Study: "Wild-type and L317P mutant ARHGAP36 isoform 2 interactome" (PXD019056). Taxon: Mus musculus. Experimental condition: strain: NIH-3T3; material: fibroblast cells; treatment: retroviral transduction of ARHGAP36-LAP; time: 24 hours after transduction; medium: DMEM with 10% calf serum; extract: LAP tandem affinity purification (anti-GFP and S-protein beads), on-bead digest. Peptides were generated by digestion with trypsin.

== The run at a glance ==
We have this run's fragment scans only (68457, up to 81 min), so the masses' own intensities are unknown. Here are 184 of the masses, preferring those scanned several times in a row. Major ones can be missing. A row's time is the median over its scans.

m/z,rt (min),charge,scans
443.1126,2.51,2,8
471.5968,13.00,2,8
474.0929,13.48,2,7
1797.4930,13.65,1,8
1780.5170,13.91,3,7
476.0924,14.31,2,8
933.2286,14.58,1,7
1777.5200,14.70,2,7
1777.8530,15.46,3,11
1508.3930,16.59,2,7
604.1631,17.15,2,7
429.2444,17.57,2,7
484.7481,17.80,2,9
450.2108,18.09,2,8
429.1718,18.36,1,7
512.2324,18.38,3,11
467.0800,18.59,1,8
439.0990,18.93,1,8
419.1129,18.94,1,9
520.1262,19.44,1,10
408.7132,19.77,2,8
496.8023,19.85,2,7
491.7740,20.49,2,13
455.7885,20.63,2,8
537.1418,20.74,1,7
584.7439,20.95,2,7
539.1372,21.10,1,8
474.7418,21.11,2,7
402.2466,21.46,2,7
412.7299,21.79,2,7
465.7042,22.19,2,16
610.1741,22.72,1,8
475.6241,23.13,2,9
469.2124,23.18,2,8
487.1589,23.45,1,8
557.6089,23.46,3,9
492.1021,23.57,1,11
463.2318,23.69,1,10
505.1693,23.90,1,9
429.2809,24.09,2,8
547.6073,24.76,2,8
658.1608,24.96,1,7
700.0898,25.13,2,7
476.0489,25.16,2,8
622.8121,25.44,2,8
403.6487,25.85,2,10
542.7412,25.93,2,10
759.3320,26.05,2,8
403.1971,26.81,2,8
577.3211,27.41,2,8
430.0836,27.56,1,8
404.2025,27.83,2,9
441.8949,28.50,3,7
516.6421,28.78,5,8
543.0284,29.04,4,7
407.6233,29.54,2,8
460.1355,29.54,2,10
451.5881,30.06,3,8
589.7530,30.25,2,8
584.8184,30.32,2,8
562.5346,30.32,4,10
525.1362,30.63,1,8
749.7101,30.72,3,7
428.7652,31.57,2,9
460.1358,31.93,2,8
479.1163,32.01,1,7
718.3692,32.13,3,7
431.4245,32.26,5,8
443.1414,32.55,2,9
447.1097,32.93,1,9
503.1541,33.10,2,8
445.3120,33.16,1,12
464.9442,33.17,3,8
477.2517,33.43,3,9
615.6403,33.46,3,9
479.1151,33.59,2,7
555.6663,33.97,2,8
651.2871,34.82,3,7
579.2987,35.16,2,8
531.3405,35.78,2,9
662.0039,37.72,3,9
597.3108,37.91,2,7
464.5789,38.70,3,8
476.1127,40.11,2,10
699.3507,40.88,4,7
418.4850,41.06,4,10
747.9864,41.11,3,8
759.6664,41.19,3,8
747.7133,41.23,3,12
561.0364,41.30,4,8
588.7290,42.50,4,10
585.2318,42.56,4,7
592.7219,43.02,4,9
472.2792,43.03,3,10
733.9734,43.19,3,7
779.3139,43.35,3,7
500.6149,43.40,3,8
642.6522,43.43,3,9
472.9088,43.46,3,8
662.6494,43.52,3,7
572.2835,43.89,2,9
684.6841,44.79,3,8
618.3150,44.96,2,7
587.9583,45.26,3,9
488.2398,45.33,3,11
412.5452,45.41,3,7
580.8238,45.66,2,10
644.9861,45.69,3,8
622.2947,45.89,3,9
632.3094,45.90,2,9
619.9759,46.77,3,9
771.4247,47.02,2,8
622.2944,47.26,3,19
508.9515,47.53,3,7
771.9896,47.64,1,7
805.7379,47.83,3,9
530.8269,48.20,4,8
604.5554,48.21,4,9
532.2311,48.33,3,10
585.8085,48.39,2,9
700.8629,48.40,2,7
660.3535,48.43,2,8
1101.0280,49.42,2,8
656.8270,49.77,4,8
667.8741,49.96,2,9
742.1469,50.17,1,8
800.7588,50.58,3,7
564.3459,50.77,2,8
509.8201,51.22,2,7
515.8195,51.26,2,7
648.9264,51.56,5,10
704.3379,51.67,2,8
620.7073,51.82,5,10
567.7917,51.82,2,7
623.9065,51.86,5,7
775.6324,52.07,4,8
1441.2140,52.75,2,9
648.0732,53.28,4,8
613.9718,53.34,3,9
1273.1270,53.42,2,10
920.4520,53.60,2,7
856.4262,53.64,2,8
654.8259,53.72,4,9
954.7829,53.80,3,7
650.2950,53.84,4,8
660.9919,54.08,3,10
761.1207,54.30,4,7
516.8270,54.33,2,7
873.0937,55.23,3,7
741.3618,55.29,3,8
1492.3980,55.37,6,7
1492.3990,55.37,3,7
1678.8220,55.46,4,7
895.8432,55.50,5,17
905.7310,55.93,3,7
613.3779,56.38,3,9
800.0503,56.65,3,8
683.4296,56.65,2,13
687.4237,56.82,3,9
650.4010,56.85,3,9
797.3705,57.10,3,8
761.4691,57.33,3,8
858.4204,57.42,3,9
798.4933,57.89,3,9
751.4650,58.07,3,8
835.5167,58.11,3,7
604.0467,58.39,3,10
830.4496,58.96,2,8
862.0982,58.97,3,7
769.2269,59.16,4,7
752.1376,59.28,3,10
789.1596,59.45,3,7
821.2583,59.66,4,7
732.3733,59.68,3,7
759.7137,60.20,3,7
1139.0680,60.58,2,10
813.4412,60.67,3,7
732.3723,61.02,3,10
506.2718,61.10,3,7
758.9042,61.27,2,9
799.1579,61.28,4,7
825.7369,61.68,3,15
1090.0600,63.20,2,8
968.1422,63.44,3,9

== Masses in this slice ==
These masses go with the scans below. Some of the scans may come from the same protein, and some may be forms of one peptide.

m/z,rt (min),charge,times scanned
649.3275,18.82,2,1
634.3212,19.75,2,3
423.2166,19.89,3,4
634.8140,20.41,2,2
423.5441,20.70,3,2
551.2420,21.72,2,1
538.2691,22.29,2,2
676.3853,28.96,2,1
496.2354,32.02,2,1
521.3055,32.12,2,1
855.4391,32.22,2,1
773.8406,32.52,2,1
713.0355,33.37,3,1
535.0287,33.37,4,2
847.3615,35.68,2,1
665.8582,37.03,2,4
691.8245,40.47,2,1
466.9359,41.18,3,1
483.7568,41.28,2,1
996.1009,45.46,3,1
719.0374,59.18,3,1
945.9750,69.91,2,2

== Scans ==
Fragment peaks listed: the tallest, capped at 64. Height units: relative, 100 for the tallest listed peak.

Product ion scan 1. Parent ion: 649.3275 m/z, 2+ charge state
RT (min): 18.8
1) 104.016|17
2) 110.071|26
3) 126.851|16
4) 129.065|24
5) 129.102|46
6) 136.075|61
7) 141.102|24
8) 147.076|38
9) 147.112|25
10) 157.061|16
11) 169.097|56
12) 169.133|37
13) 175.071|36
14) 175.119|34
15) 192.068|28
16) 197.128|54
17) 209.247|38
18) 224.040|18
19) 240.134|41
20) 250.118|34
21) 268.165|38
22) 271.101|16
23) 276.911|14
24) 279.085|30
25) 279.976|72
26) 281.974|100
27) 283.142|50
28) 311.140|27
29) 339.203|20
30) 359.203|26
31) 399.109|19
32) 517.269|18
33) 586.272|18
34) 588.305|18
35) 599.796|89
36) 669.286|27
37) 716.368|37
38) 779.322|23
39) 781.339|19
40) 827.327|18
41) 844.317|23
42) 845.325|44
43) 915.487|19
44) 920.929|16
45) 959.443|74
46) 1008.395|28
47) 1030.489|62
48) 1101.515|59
Best hit: VPAAGADQASAPSR
Estimated probability: 0.99
Assigned peaks: 599.80: y13^2+, 959.44: y10, 1030.49: y11, 1101.52: y12, 197.13: b2, 240.13: int. PAA, 268.17: b3, 169.13: a2, 716.37: y7, 175.12: y1, 359.20: y3, 339.20: b4, 517.27: y5, 588.31: y6

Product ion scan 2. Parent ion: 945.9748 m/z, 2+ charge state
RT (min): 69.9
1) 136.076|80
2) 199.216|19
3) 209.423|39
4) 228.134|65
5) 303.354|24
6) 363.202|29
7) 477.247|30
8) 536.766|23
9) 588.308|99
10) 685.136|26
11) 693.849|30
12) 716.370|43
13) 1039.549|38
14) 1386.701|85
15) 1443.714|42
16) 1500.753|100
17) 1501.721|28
Best hit: not identified

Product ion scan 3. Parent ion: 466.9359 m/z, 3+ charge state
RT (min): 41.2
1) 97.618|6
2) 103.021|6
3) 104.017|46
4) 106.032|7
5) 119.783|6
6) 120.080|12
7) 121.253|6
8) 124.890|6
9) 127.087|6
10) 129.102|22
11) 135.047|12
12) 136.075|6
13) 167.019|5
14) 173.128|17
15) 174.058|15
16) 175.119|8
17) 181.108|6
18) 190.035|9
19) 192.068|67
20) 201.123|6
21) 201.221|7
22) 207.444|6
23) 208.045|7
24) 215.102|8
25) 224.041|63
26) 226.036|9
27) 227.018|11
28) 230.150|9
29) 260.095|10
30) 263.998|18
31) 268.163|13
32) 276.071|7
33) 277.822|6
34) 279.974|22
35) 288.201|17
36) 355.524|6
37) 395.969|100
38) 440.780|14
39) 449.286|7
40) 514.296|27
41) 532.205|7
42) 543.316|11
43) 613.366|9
Best hit: (ac)-ATVAATTKVPEIR
Estimated probability: 0.90
Assigned peaks: 514.30: y4, 288.20: y2, 543.32: y10^2+, 613.37: y5, 175.12: y1, 215.10: b2

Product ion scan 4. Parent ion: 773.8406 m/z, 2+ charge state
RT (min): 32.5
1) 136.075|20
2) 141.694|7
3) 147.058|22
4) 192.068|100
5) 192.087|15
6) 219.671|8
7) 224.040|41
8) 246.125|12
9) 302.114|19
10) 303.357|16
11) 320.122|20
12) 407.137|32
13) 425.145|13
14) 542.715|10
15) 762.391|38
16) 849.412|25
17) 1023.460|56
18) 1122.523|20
Best hit: YSC(pam)VC(pam)SPGFTGQR
Estimated probability: 0.90
Assigned peaks: 1023.46: y9, 407.14: b3-H2O, 849.41: y8, 136.08: imm Y, 1122.52: y10, 425.15: b3

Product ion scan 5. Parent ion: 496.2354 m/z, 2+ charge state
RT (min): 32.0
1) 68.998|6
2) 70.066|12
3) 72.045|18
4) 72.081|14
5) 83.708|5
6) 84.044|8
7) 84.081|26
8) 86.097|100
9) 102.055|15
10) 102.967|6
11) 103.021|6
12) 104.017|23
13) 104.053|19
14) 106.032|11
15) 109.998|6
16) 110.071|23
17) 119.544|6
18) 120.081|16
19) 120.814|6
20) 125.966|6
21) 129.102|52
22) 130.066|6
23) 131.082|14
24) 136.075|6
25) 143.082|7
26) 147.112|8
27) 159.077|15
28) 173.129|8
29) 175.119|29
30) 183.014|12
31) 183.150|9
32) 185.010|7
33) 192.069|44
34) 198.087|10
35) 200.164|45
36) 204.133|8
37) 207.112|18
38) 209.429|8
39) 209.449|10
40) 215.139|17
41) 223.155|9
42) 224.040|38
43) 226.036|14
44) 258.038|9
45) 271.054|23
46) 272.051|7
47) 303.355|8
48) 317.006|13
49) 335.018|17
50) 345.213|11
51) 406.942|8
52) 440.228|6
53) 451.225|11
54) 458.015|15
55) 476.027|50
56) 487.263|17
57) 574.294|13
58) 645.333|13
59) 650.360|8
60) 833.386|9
Best hit: ASGMASPWGK
Estimated probability: 0.90
Assigned peaks: 129.10: y1-H2O, 84.08: imm K-NH3, 104.05: imm M, 487.26: y4, 159.08: b2, 131.08: a2, 645.33: y6, 574.29: y5, 70.07: imm P, 198.09: b3-H2O, 833.39: y8, 204.13: y2, 147.11: y1

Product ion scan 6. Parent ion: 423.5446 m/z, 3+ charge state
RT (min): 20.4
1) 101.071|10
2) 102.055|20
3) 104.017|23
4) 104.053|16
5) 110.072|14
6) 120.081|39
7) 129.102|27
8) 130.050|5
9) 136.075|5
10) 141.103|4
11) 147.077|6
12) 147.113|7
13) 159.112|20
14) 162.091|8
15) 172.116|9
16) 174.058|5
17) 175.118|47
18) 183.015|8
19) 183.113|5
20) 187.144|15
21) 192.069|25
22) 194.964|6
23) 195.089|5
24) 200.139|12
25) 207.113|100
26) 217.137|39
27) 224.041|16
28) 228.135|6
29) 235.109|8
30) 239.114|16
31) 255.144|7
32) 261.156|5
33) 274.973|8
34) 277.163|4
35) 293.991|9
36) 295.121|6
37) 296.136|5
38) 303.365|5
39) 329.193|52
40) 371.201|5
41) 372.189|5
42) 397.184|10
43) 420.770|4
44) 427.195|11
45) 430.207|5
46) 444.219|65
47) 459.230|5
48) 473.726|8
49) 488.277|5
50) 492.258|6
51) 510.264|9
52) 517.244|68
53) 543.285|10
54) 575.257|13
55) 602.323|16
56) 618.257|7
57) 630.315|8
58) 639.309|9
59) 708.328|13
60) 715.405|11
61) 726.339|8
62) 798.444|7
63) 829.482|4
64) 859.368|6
Best hit: THGTLESVN(deam)GPR
Estimated probability: 0.99
Assigned peaks: 444.22: y4, 329.19: y3, 175.12: y1, 102.06: imm E, 239.11: b2, 110.07: imm H, 708.33: b7-H2O, 427.20: y4-NH3, 397.18: b4, 543.29: y5, 510.26: b5, 639.31: b6, 630.32: y6, 726.34: b7, 255.14: y2-NH3, 492.26: b5-H2O, 296.14: b3

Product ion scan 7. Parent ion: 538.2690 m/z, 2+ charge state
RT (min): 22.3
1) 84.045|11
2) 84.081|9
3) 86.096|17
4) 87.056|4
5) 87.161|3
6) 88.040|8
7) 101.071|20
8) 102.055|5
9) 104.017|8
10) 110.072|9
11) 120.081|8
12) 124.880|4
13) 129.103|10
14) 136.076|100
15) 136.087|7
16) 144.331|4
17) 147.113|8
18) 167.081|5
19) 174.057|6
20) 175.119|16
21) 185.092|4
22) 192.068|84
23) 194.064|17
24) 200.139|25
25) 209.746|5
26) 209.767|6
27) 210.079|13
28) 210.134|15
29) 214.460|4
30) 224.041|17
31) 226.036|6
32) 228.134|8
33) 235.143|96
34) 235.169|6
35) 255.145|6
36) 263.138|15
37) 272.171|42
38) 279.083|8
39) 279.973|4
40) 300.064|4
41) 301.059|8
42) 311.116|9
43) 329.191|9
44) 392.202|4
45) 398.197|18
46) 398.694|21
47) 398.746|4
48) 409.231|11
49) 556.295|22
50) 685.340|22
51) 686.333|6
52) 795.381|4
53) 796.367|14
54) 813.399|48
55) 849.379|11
Best hit: YVQEFHPR
Estimated probability: 0.99
Assigned peaks: 136.08: imm Y, 235.14: a2, 813.40: y6, 272.17: y2, 200.14: int. VQ-CO, 685.34: y5, 556.30: y4, 398.69: y6-NH3^2+, 101.07: imm Q, 398.20: y6-H2O^2+, 175.12: y1, 263.14: b2, 796.37: y6-NH3, 84.05: imm E-H2O, 409.23: y3, 110.07: imm H, 228.13: int. VQ, 120.08: imm F, 255.15: y2-NH3, 102.06: imm E, 795.38: y6-H2O, 392.20: y3-NH3

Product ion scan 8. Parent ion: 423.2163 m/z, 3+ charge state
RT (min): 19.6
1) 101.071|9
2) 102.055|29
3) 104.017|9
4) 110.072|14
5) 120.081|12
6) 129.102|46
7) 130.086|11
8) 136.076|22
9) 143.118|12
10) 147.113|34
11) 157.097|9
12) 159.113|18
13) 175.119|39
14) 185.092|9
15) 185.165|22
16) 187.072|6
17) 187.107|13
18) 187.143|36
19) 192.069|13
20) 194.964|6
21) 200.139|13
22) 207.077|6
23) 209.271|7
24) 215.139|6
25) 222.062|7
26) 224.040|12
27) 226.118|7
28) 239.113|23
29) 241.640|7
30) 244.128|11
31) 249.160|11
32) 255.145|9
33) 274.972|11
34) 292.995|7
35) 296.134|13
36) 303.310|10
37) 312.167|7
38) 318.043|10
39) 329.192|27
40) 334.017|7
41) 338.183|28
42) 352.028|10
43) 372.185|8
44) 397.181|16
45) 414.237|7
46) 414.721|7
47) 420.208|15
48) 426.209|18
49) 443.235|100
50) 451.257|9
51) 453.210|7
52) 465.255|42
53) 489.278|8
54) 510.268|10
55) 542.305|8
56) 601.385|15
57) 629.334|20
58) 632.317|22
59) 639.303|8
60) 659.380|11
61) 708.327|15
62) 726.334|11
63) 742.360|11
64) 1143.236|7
Compared with scan 6, the neutral mass is about 0.98 Da lighter. Shared peaks include scan 6's b2, b3, b4, b5, b6, b7, y1 and y3. Shifted by that mass: scan 6's y4 to 443.24, y5 to 542.31, y6 to 629.33.
Best hit: THGTLESVNGPR
Estimated probability: 0.99
Assigned peaks: 443.24: y4, 175.12: y1, 102.06: imm E, 329.19: y3, 239.11: b2, 629.33: y6, 426.21: y4-NH3, 397.18: b4, 708.33: b7-H2O, 110.07: imm H, 296.13: b3, 726.33: b7, 510.27: b5, 255.15: y2-NH3, 639.30: b6, 542.31: y5, 312.17: y3-NH3

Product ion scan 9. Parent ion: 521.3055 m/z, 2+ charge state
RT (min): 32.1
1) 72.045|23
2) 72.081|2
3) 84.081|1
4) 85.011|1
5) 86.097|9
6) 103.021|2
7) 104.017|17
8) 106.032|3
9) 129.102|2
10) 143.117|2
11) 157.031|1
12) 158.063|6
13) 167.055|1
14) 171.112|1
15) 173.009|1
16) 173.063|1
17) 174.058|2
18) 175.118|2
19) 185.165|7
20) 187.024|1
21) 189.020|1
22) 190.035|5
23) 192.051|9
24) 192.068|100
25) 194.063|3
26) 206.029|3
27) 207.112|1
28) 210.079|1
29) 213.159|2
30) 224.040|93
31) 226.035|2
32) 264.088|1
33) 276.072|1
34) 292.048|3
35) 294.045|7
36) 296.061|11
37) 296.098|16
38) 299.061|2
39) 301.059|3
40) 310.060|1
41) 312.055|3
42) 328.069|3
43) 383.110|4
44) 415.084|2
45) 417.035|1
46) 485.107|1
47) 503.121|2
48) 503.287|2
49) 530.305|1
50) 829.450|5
Best hit: IVGELVQAGR
Estimated probability: 0.90
Assigned peaks: 86.10: imm L/I, 185.17: a2, 829.45: y8, 72.08: imm V, 213.16: b2, 175.12: y1, 530.31: y5

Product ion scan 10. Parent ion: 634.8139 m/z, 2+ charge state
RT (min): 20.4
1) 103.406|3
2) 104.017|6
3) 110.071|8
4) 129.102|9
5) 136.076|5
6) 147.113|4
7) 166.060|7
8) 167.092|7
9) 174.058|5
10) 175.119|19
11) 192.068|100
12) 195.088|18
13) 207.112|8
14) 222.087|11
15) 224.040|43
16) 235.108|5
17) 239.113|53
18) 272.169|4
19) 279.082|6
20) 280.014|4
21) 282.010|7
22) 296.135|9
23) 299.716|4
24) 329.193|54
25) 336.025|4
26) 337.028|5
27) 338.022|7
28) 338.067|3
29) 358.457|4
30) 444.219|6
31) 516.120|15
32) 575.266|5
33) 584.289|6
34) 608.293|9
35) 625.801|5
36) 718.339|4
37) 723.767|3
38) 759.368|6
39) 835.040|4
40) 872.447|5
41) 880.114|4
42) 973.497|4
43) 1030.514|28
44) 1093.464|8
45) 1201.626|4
The same neutral mass as scan 6, in a different charge state and at about the same time. The peaks in common include scan 6's b2, b3, y1, y3 and y4.
Best hit: THGTLESVN(deam)GPR
Estimated probability: 0.99
Assigned peaks: 329.19: y3, 239.11: b2, 1030.51: y10, 175.12: y1, 296.14: b3, 110.07: imm H, 584.29: y11^2+, 759.37: y7, 444.22: y4, 872.45: y8, 973.50: y9, 272.17: y2

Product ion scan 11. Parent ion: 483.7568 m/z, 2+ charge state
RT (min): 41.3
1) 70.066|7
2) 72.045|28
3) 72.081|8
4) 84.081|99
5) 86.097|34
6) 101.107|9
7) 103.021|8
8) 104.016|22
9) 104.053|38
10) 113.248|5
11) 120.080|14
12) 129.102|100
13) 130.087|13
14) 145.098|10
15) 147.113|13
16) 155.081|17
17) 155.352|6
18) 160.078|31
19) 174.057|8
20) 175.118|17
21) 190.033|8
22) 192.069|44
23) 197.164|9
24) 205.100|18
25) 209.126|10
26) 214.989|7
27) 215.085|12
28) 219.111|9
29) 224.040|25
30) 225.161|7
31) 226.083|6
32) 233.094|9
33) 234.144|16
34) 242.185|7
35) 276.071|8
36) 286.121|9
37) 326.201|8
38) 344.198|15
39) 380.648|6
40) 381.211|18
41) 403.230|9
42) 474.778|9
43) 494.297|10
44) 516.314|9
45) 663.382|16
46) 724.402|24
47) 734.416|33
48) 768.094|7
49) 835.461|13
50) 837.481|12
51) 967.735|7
Best hit: MTAFIVER
Estimated probability: 0.99
Assigned peaks: 104.05: imm M, 86.10: imm L/I, 734.42: y6, 205.10: a2, 175.12: y1, 663.38: y5, 120.08: imm F, 835.46: y7, 215.09: b2-H2O, 233.09: b2, 516.31: y4, 403.23: y3, 286.12: b3-H2O, 72.08: imm V

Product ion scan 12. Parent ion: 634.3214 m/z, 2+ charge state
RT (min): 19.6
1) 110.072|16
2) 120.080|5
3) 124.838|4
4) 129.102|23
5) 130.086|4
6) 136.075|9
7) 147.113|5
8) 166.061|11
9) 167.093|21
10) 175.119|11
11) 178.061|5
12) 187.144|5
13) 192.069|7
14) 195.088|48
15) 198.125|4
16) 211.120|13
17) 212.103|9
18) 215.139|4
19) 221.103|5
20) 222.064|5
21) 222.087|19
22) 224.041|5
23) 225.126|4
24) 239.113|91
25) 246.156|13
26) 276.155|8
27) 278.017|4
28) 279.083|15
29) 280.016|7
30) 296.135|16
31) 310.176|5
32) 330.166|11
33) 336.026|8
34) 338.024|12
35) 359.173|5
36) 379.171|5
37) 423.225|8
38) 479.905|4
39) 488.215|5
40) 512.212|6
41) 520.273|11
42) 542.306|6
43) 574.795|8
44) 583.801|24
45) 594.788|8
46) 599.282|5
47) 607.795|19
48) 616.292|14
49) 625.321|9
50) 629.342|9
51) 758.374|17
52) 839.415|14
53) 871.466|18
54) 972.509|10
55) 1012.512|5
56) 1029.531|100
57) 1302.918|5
Same neutral mass as scan 8, at another charge and at about the same time. Recurring here: scan 8's b2, b3, y1, y5 and y6.
Best hit: THGTLESVNGPR
Estimated probability: 0.99
Assigned peaks: 1029.53: y10, 239.11: b2, 195.09: int. HG, 583.80: y11^2+, 167.09: int. HG-CO, 871.47: y8, 758.37: y7, 110.07: imm H, 296.14: b3, 211.12: a2, 175.12: y1, 330.17: int. LES, 972.51: y9, 625.32: p-H2O^2+, 629.34: y6, 574.80: y11-H2O^2+, 542.31: y5, 187.14: int. TL-CO, 221.10: b2-H2O, 1012.51: y10-NH3, 379.17: b4-H2O, 215.14: int. TL

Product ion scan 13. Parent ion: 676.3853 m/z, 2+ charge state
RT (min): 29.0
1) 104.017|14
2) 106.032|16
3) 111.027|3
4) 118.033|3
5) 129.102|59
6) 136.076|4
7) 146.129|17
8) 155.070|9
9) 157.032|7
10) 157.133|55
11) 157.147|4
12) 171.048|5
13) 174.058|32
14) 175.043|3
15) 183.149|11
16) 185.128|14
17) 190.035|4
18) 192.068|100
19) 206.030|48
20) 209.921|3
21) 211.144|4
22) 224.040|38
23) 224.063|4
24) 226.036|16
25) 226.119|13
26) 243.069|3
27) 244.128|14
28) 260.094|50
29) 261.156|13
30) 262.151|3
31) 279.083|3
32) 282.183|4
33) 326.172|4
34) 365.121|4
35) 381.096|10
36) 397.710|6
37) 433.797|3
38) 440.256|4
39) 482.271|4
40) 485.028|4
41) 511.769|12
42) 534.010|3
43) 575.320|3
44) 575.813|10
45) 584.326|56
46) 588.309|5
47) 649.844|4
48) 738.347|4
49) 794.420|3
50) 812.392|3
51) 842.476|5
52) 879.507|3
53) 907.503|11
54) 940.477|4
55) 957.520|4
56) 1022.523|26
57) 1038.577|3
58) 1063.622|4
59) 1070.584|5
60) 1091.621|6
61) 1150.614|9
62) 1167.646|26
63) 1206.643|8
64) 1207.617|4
Best hit: LAPLPPLPEYGGK
Estimated probability: 0.90
Assigned peaks: 129.10: y1-H2O, 584.33: y11^2+, 157.13: a2, 1167.65: y11, 244.13: y3-NH3, 185.13: b2, 261.16: y3, 575.81: y11-NH3^2+, 1150.61: y11-NH3, 1091.62: b10, 1070.58: y10, 957.52: y9, 282.18: b3, 940.48: y9-NH3, 136.08: imm Y, 1063.62: a10, 575.32: y11-H2O^2+

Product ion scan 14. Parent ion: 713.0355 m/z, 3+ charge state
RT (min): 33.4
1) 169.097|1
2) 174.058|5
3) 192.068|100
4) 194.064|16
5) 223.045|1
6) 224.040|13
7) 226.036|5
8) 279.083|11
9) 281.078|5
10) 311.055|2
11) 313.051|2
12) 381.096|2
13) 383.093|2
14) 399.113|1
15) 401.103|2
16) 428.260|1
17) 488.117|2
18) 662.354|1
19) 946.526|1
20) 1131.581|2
Best hit: APMKEVNVHGQGNLAYPGVR
Estimated probability: 0.90
Assigned peaks: 1131.58: y11, 428.26: y4, 169.10: b2, 662.35: y6, 946.53: y9

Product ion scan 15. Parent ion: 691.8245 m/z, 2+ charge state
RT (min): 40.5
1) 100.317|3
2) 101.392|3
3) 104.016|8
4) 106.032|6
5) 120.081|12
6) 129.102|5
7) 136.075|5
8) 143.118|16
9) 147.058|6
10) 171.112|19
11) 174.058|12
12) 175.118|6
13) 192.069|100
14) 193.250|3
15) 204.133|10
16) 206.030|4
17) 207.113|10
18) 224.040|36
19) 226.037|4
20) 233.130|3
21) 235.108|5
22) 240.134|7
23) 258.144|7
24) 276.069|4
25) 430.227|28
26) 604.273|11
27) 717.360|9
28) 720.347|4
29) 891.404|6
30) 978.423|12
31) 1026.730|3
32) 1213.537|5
Best hit: VASFSC(pam)LC(pam)PEGK
Estimated probability: 0.99
Assigned peaks: 430.23: y4, 171.11: b2, 143.12: a2, 120.08: imm F, 604.27: y5, 204.13: y2, 717.36: y6, 258.14: b3, 240.13: b3-H2O, 891.40: y7, 129.10: y1-H2O

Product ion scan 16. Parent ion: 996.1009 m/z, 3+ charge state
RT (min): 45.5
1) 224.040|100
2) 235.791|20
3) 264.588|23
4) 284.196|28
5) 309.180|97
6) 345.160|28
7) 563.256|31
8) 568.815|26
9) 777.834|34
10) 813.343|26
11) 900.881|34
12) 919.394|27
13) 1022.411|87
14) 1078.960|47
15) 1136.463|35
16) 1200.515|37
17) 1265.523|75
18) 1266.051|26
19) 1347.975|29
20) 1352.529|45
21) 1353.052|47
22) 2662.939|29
Best hit: GLLC(pam)EENIDEC(pam)AGGPHC(pam)LNGGQC(pam)VDR
Estimated probability: 0.90
Assigned peaks: 1022.41: y18^2+, 1078.96: y19^2+, 1200.52: y21^2+, 777.83: y14^2+, 563.26: y4, 284.20: b3, 919.39: y8, 813.34: b7-NH3

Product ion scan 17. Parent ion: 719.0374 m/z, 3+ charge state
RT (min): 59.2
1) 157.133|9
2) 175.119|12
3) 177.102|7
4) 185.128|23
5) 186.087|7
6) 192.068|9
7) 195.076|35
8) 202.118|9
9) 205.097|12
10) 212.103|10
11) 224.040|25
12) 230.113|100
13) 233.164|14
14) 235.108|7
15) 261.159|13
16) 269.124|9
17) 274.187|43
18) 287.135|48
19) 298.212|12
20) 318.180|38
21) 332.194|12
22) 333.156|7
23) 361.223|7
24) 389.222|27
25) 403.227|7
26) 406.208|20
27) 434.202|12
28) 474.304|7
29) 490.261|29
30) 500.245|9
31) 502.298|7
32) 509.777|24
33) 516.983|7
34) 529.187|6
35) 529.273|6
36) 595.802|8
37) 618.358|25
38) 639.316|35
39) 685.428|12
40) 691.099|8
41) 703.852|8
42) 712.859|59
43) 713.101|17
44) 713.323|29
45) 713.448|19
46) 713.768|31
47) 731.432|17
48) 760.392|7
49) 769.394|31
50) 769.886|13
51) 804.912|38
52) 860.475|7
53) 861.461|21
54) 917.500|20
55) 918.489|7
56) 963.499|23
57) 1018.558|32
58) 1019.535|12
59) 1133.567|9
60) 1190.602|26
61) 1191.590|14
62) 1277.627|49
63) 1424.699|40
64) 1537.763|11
Best hit: TQGFLALFSGDTGEIKSEVR
Estimated probability: 0.99
Assigned peaks: 230.11: b2, 712.86: y13^2+, 1277.63: y12, 287.14: b3, 274.19: y2, 1424.70: y13, 804.91: y15^2+, 318.18: int. GFL, 639.32: y12^2+, 1018.56: y9, 769.39: y14^2+, 490.26: y4, 1190.60: y11, 618.36: y5, 509.78: y9^2+, 185.13: int. LA, 963.50: y18^2+, 861.46: y16^2+, 917.50: y8, 406.21: a4, 731.43: y6, 233.16: int. FL-CO, 261.16: int. FL, 175.12: y1, 298.21: int. LAL, 332.19: int. FLA, 434.20: b4, 205.10: int. GF, 1537.76: b15, 212.10: b2-H2O, 269.12: b3-H2O, 202.12: y3^2+, 157.13: int. LA-CO, 1133.57: y10, 595.80: y11^2+, 703.85: y13-H2O^2+, 186.09: int. QG, 177.10: int. GF-CO, 333.16: int. QGF, 235.11: int. FS, 760.39: y14-H2O^2+, 403.23: y3, 860.48: y7, 529.27: b5-H2O

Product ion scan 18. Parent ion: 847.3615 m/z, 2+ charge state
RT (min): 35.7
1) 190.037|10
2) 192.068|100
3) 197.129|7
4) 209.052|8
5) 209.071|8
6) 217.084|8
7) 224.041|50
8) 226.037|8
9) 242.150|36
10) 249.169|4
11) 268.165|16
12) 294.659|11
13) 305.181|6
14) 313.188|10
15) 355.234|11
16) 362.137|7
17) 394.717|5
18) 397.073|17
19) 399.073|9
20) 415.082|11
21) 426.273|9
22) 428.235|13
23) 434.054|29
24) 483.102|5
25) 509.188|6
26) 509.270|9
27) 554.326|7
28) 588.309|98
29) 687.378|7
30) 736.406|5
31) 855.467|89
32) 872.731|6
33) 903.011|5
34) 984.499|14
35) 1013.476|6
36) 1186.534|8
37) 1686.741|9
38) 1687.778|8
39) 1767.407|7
Best hit: DTYEC(pam)TC(pam)QVGFTGK
Estimated probability: 0.90
Assigned peaks: 509.27: y5, 217.08: b2, 362.14: b3-H2O, 305.18: y3, 509.19: b4, 736.41: y7

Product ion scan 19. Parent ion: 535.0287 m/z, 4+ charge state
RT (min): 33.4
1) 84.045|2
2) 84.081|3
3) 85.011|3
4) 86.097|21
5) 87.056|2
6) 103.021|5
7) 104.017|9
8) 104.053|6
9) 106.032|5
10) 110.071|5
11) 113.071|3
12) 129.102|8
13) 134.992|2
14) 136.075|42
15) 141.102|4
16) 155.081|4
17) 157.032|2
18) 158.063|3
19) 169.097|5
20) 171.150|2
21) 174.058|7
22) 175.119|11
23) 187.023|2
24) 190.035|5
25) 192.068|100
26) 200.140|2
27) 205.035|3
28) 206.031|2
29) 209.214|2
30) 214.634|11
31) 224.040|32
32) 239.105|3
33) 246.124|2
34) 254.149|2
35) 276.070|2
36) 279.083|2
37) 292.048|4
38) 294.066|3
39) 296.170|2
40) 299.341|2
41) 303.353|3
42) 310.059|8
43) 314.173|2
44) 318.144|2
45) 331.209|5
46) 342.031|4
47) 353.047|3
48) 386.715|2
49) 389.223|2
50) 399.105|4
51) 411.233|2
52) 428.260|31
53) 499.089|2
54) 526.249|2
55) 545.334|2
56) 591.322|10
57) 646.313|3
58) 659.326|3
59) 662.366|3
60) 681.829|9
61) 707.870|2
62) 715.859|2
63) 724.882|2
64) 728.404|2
Same neutral mass as scan 14, at another charge and at about the same time. Shared peaks include scan 14's b2, y4 and y6.
Best hit: APMKEVNVHGQGNLAYPGVR
Estimated probability: 0.90
Assigned peaks: 136.08: imm Y, 428.26: y4, 86.10: imm L/I, 214.63: y4^2+, 175.12: y1, 591.32: y5, 681.83: b13^2+, 104.05: imm M, 331.21: y3, 169.10: b2, 110.07: imm H, 141.10: a2, 84.08: imm K-NH3, 662.37: y6, 296.17: y5^2+, 411.23: y4-NH3, 254.15: int. PGV, 87.06: imm N, 318.14: int. YPG, 84.05: imm E-H2O

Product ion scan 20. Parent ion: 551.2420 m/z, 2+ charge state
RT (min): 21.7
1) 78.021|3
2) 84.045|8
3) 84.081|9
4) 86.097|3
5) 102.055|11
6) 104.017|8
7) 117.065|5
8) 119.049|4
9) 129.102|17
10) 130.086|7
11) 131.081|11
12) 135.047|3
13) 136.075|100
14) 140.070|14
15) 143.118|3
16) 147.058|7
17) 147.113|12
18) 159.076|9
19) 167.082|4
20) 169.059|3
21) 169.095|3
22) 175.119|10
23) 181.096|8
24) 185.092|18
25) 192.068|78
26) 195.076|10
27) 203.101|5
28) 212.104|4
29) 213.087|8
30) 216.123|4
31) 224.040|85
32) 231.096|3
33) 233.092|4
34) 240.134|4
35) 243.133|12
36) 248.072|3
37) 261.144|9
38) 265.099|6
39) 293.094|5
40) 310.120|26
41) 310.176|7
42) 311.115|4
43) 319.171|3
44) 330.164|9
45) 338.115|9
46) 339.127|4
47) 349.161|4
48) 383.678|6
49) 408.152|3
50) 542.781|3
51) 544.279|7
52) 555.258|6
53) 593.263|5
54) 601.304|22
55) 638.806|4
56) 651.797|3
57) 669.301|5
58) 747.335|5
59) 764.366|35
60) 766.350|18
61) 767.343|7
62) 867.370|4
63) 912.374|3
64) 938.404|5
Best hit: YC(pam)YGPQGSR
Estimated probability: 0.99
Assigned peaks: 136.08: imm Y, 764.37: y7, 310.12: a2, 601.30: y6, 175.12: y1, 338.12: b2, 84.05: imm Q-NH3, 544.28: y5, 938.40: y8, 747.34: y7-NH3, 319.17: y3

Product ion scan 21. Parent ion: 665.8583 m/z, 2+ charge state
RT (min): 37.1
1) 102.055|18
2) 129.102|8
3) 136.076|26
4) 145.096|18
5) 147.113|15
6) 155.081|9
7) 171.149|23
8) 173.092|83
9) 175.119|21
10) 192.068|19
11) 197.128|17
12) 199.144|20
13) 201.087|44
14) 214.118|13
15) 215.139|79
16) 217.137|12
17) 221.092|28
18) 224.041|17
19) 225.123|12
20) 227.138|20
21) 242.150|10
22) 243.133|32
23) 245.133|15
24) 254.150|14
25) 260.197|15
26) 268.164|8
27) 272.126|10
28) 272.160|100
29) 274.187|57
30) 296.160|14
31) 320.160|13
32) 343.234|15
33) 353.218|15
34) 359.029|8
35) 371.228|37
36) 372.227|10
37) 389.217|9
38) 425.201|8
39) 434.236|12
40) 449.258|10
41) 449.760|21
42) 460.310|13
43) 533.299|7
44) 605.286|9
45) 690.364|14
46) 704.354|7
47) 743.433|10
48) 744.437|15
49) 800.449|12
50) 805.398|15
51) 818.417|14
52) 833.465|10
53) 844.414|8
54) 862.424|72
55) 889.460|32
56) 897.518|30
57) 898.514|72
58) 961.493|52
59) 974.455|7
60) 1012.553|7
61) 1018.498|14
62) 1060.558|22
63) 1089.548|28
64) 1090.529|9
Best hit: YGVNPGPIVGTTR
Estimated probability: 0.90
Assigned peaks: 897.52: y9, 221.09: b2, 136.08: imm Y, 175.12: y1, 320.16: b3, 434.24: y4, 800.45: y8, 743.43: y7, 372.23: y7^2+, 449.26: y9^2+, 533.30: y5
Probably co-isolated: TAVVVGTVTDDVR [z=2] - 173.09: b2, 272.16: b3, 274.19: y2, 371.23: b4, 605.29: y5, 704.35: y6, 805.40: y7, 862.42: y8, 961.49: y9, 1060.56: y10

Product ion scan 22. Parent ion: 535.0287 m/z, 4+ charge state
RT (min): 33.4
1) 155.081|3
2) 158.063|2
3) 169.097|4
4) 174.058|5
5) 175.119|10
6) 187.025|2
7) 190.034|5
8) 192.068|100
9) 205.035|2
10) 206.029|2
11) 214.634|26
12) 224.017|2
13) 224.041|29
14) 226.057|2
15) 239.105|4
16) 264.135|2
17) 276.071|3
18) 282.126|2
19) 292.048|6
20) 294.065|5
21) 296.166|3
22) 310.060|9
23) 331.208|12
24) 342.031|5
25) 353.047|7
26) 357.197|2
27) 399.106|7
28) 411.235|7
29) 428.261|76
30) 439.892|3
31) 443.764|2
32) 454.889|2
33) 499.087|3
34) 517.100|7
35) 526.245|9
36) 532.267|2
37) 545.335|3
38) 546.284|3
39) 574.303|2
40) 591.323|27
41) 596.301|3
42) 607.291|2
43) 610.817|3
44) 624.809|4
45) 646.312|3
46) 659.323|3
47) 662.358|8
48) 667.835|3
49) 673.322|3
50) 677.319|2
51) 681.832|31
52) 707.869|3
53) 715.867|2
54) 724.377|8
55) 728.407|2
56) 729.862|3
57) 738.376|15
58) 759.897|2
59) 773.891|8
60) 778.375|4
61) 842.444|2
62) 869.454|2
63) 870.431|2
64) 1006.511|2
The same precursor as scan 19 and at about the same time. Recurring here: scan 19's b13^2+, y1, y3, y4, y4^2+, y5, y5^2+ and y6.
Best hit: APMKEVNVHGQGNLAYPGVR
Estimated probability: 0.99
Assigned peaks: 428.26: y4, 681.83: b13^2+, 591.32: y5, 214.63: y4^2+, 738.38: b14^2+, 331.21: y3, 175.12: y1, 773.89: b15^2+, 662.36: y6, 411.24: y4-NH3, 169.10: b2, 624.81: b12^2+, 155.08: int. PG, 296.17: y5^2+, 673.32: b13-NH3^2+, 596.30: b11^2+, 729.86: b14-NH3^2+, 1006.51: b9, 282.13: b3-H2O, 532.27: b10^2+, 454.89: b13^3+, 357.20: int. PMK, 869.45: b8

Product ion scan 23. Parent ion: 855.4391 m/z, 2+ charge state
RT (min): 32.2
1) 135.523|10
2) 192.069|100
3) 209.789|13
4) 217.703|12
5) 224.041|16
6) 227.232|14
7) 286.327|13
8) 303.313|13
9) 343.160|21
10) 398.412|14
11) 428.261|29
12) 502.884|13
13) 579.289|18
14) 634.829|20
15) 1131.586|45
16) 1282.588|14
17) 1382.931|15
Best hit: EVNVHGQGNLAYPGVR
Estimated probability: 0.90
Assigned peaks: 1131.59: y11, 428.26: y4, 343.16: b3, 634.83: y12^2+, 579.29: b5

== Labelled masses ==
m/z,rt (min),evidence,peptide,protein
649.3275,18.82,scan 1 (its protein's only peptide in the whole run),VPAAGADQASAPSR,Rab34 (rests on one peptide)
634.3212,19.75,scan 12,THGTLESVNGPR,Bdnf
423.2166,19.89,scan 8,THGTLESVNGPR,Bdnf
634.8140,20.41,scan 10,THGTLESVN(deam)GPR,Bdnf
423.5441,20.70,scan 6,THGTLESVN(deam)GPR,Bdnf
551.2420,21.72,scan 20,YC(pam)YGPQGSR,a variant or close relative of Fkbp8
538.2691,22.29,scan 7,YVQEFHPR,Sco2
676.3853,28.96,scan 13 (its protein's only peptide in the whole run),LAPLPPLPEYGGK,Atp5pb (rests on one peptide)
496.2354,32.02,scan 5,ASGMASPWGK,Wiz
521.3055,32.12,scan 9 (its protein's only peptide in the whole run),IVGELVQAGR,Itpripl2 (rests on one peptide)
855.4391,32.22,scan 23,EVNVHGQGNLAYPGVR,Bdnf
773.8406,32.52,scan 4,YSC(pam)VC(pam)SPGFTGQR,Notch2
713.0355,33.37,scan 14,APMKEVNVHGQGNLAYPGVR,Bdnf
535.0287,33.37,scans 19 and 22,APMKEVNVHGQGNLAYPGVR,Bdnf
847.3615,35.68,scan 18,DTYEC(pam)TC(pam)QVGFTGK,Notch2
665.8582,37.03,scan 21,YGVNPGPIVGTTR,Tmpo
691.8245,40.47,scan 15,VASFSC(pam)LC(pam)PEGK,Notch2
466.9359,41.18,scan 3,(ac)-ATVAATTKVPEIR,Ruvbl2
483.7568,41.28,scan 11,MTAFIVER,Acad9
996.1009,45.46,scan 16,GLLC(pam)EENIDEC(pam)AGGPHC(pam)LNGGQC(pam)VDR,Notch2
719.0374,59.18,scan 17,TQGFLALFSGDTGEIKSEVR,Ruvbl2
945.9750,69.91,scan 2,unknown,-

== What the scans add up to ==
- Scans 3 and 17: 2 peptides of RuvB-like 2 (Ruvbl2, Q9WTM5). These scans cover residues 2-14 and 254-273 of its 463 residues.
- Scans 4, 15, 16 and 18: 4 peptides of Neurogenic locus notch homolog protein 2 (Notch2, O35516). These scans cover residues 127-140, 357-368, 666-678 and 1219-1244 of its 2473 residues.
- Scans 6, 8, 10, 12, 14, 19, 22 and 23: 3 peptides of Neurotrophic factor BDNF precursor form (Bdnf, P21237). These scans cover residues 19-50 of its 249 residues.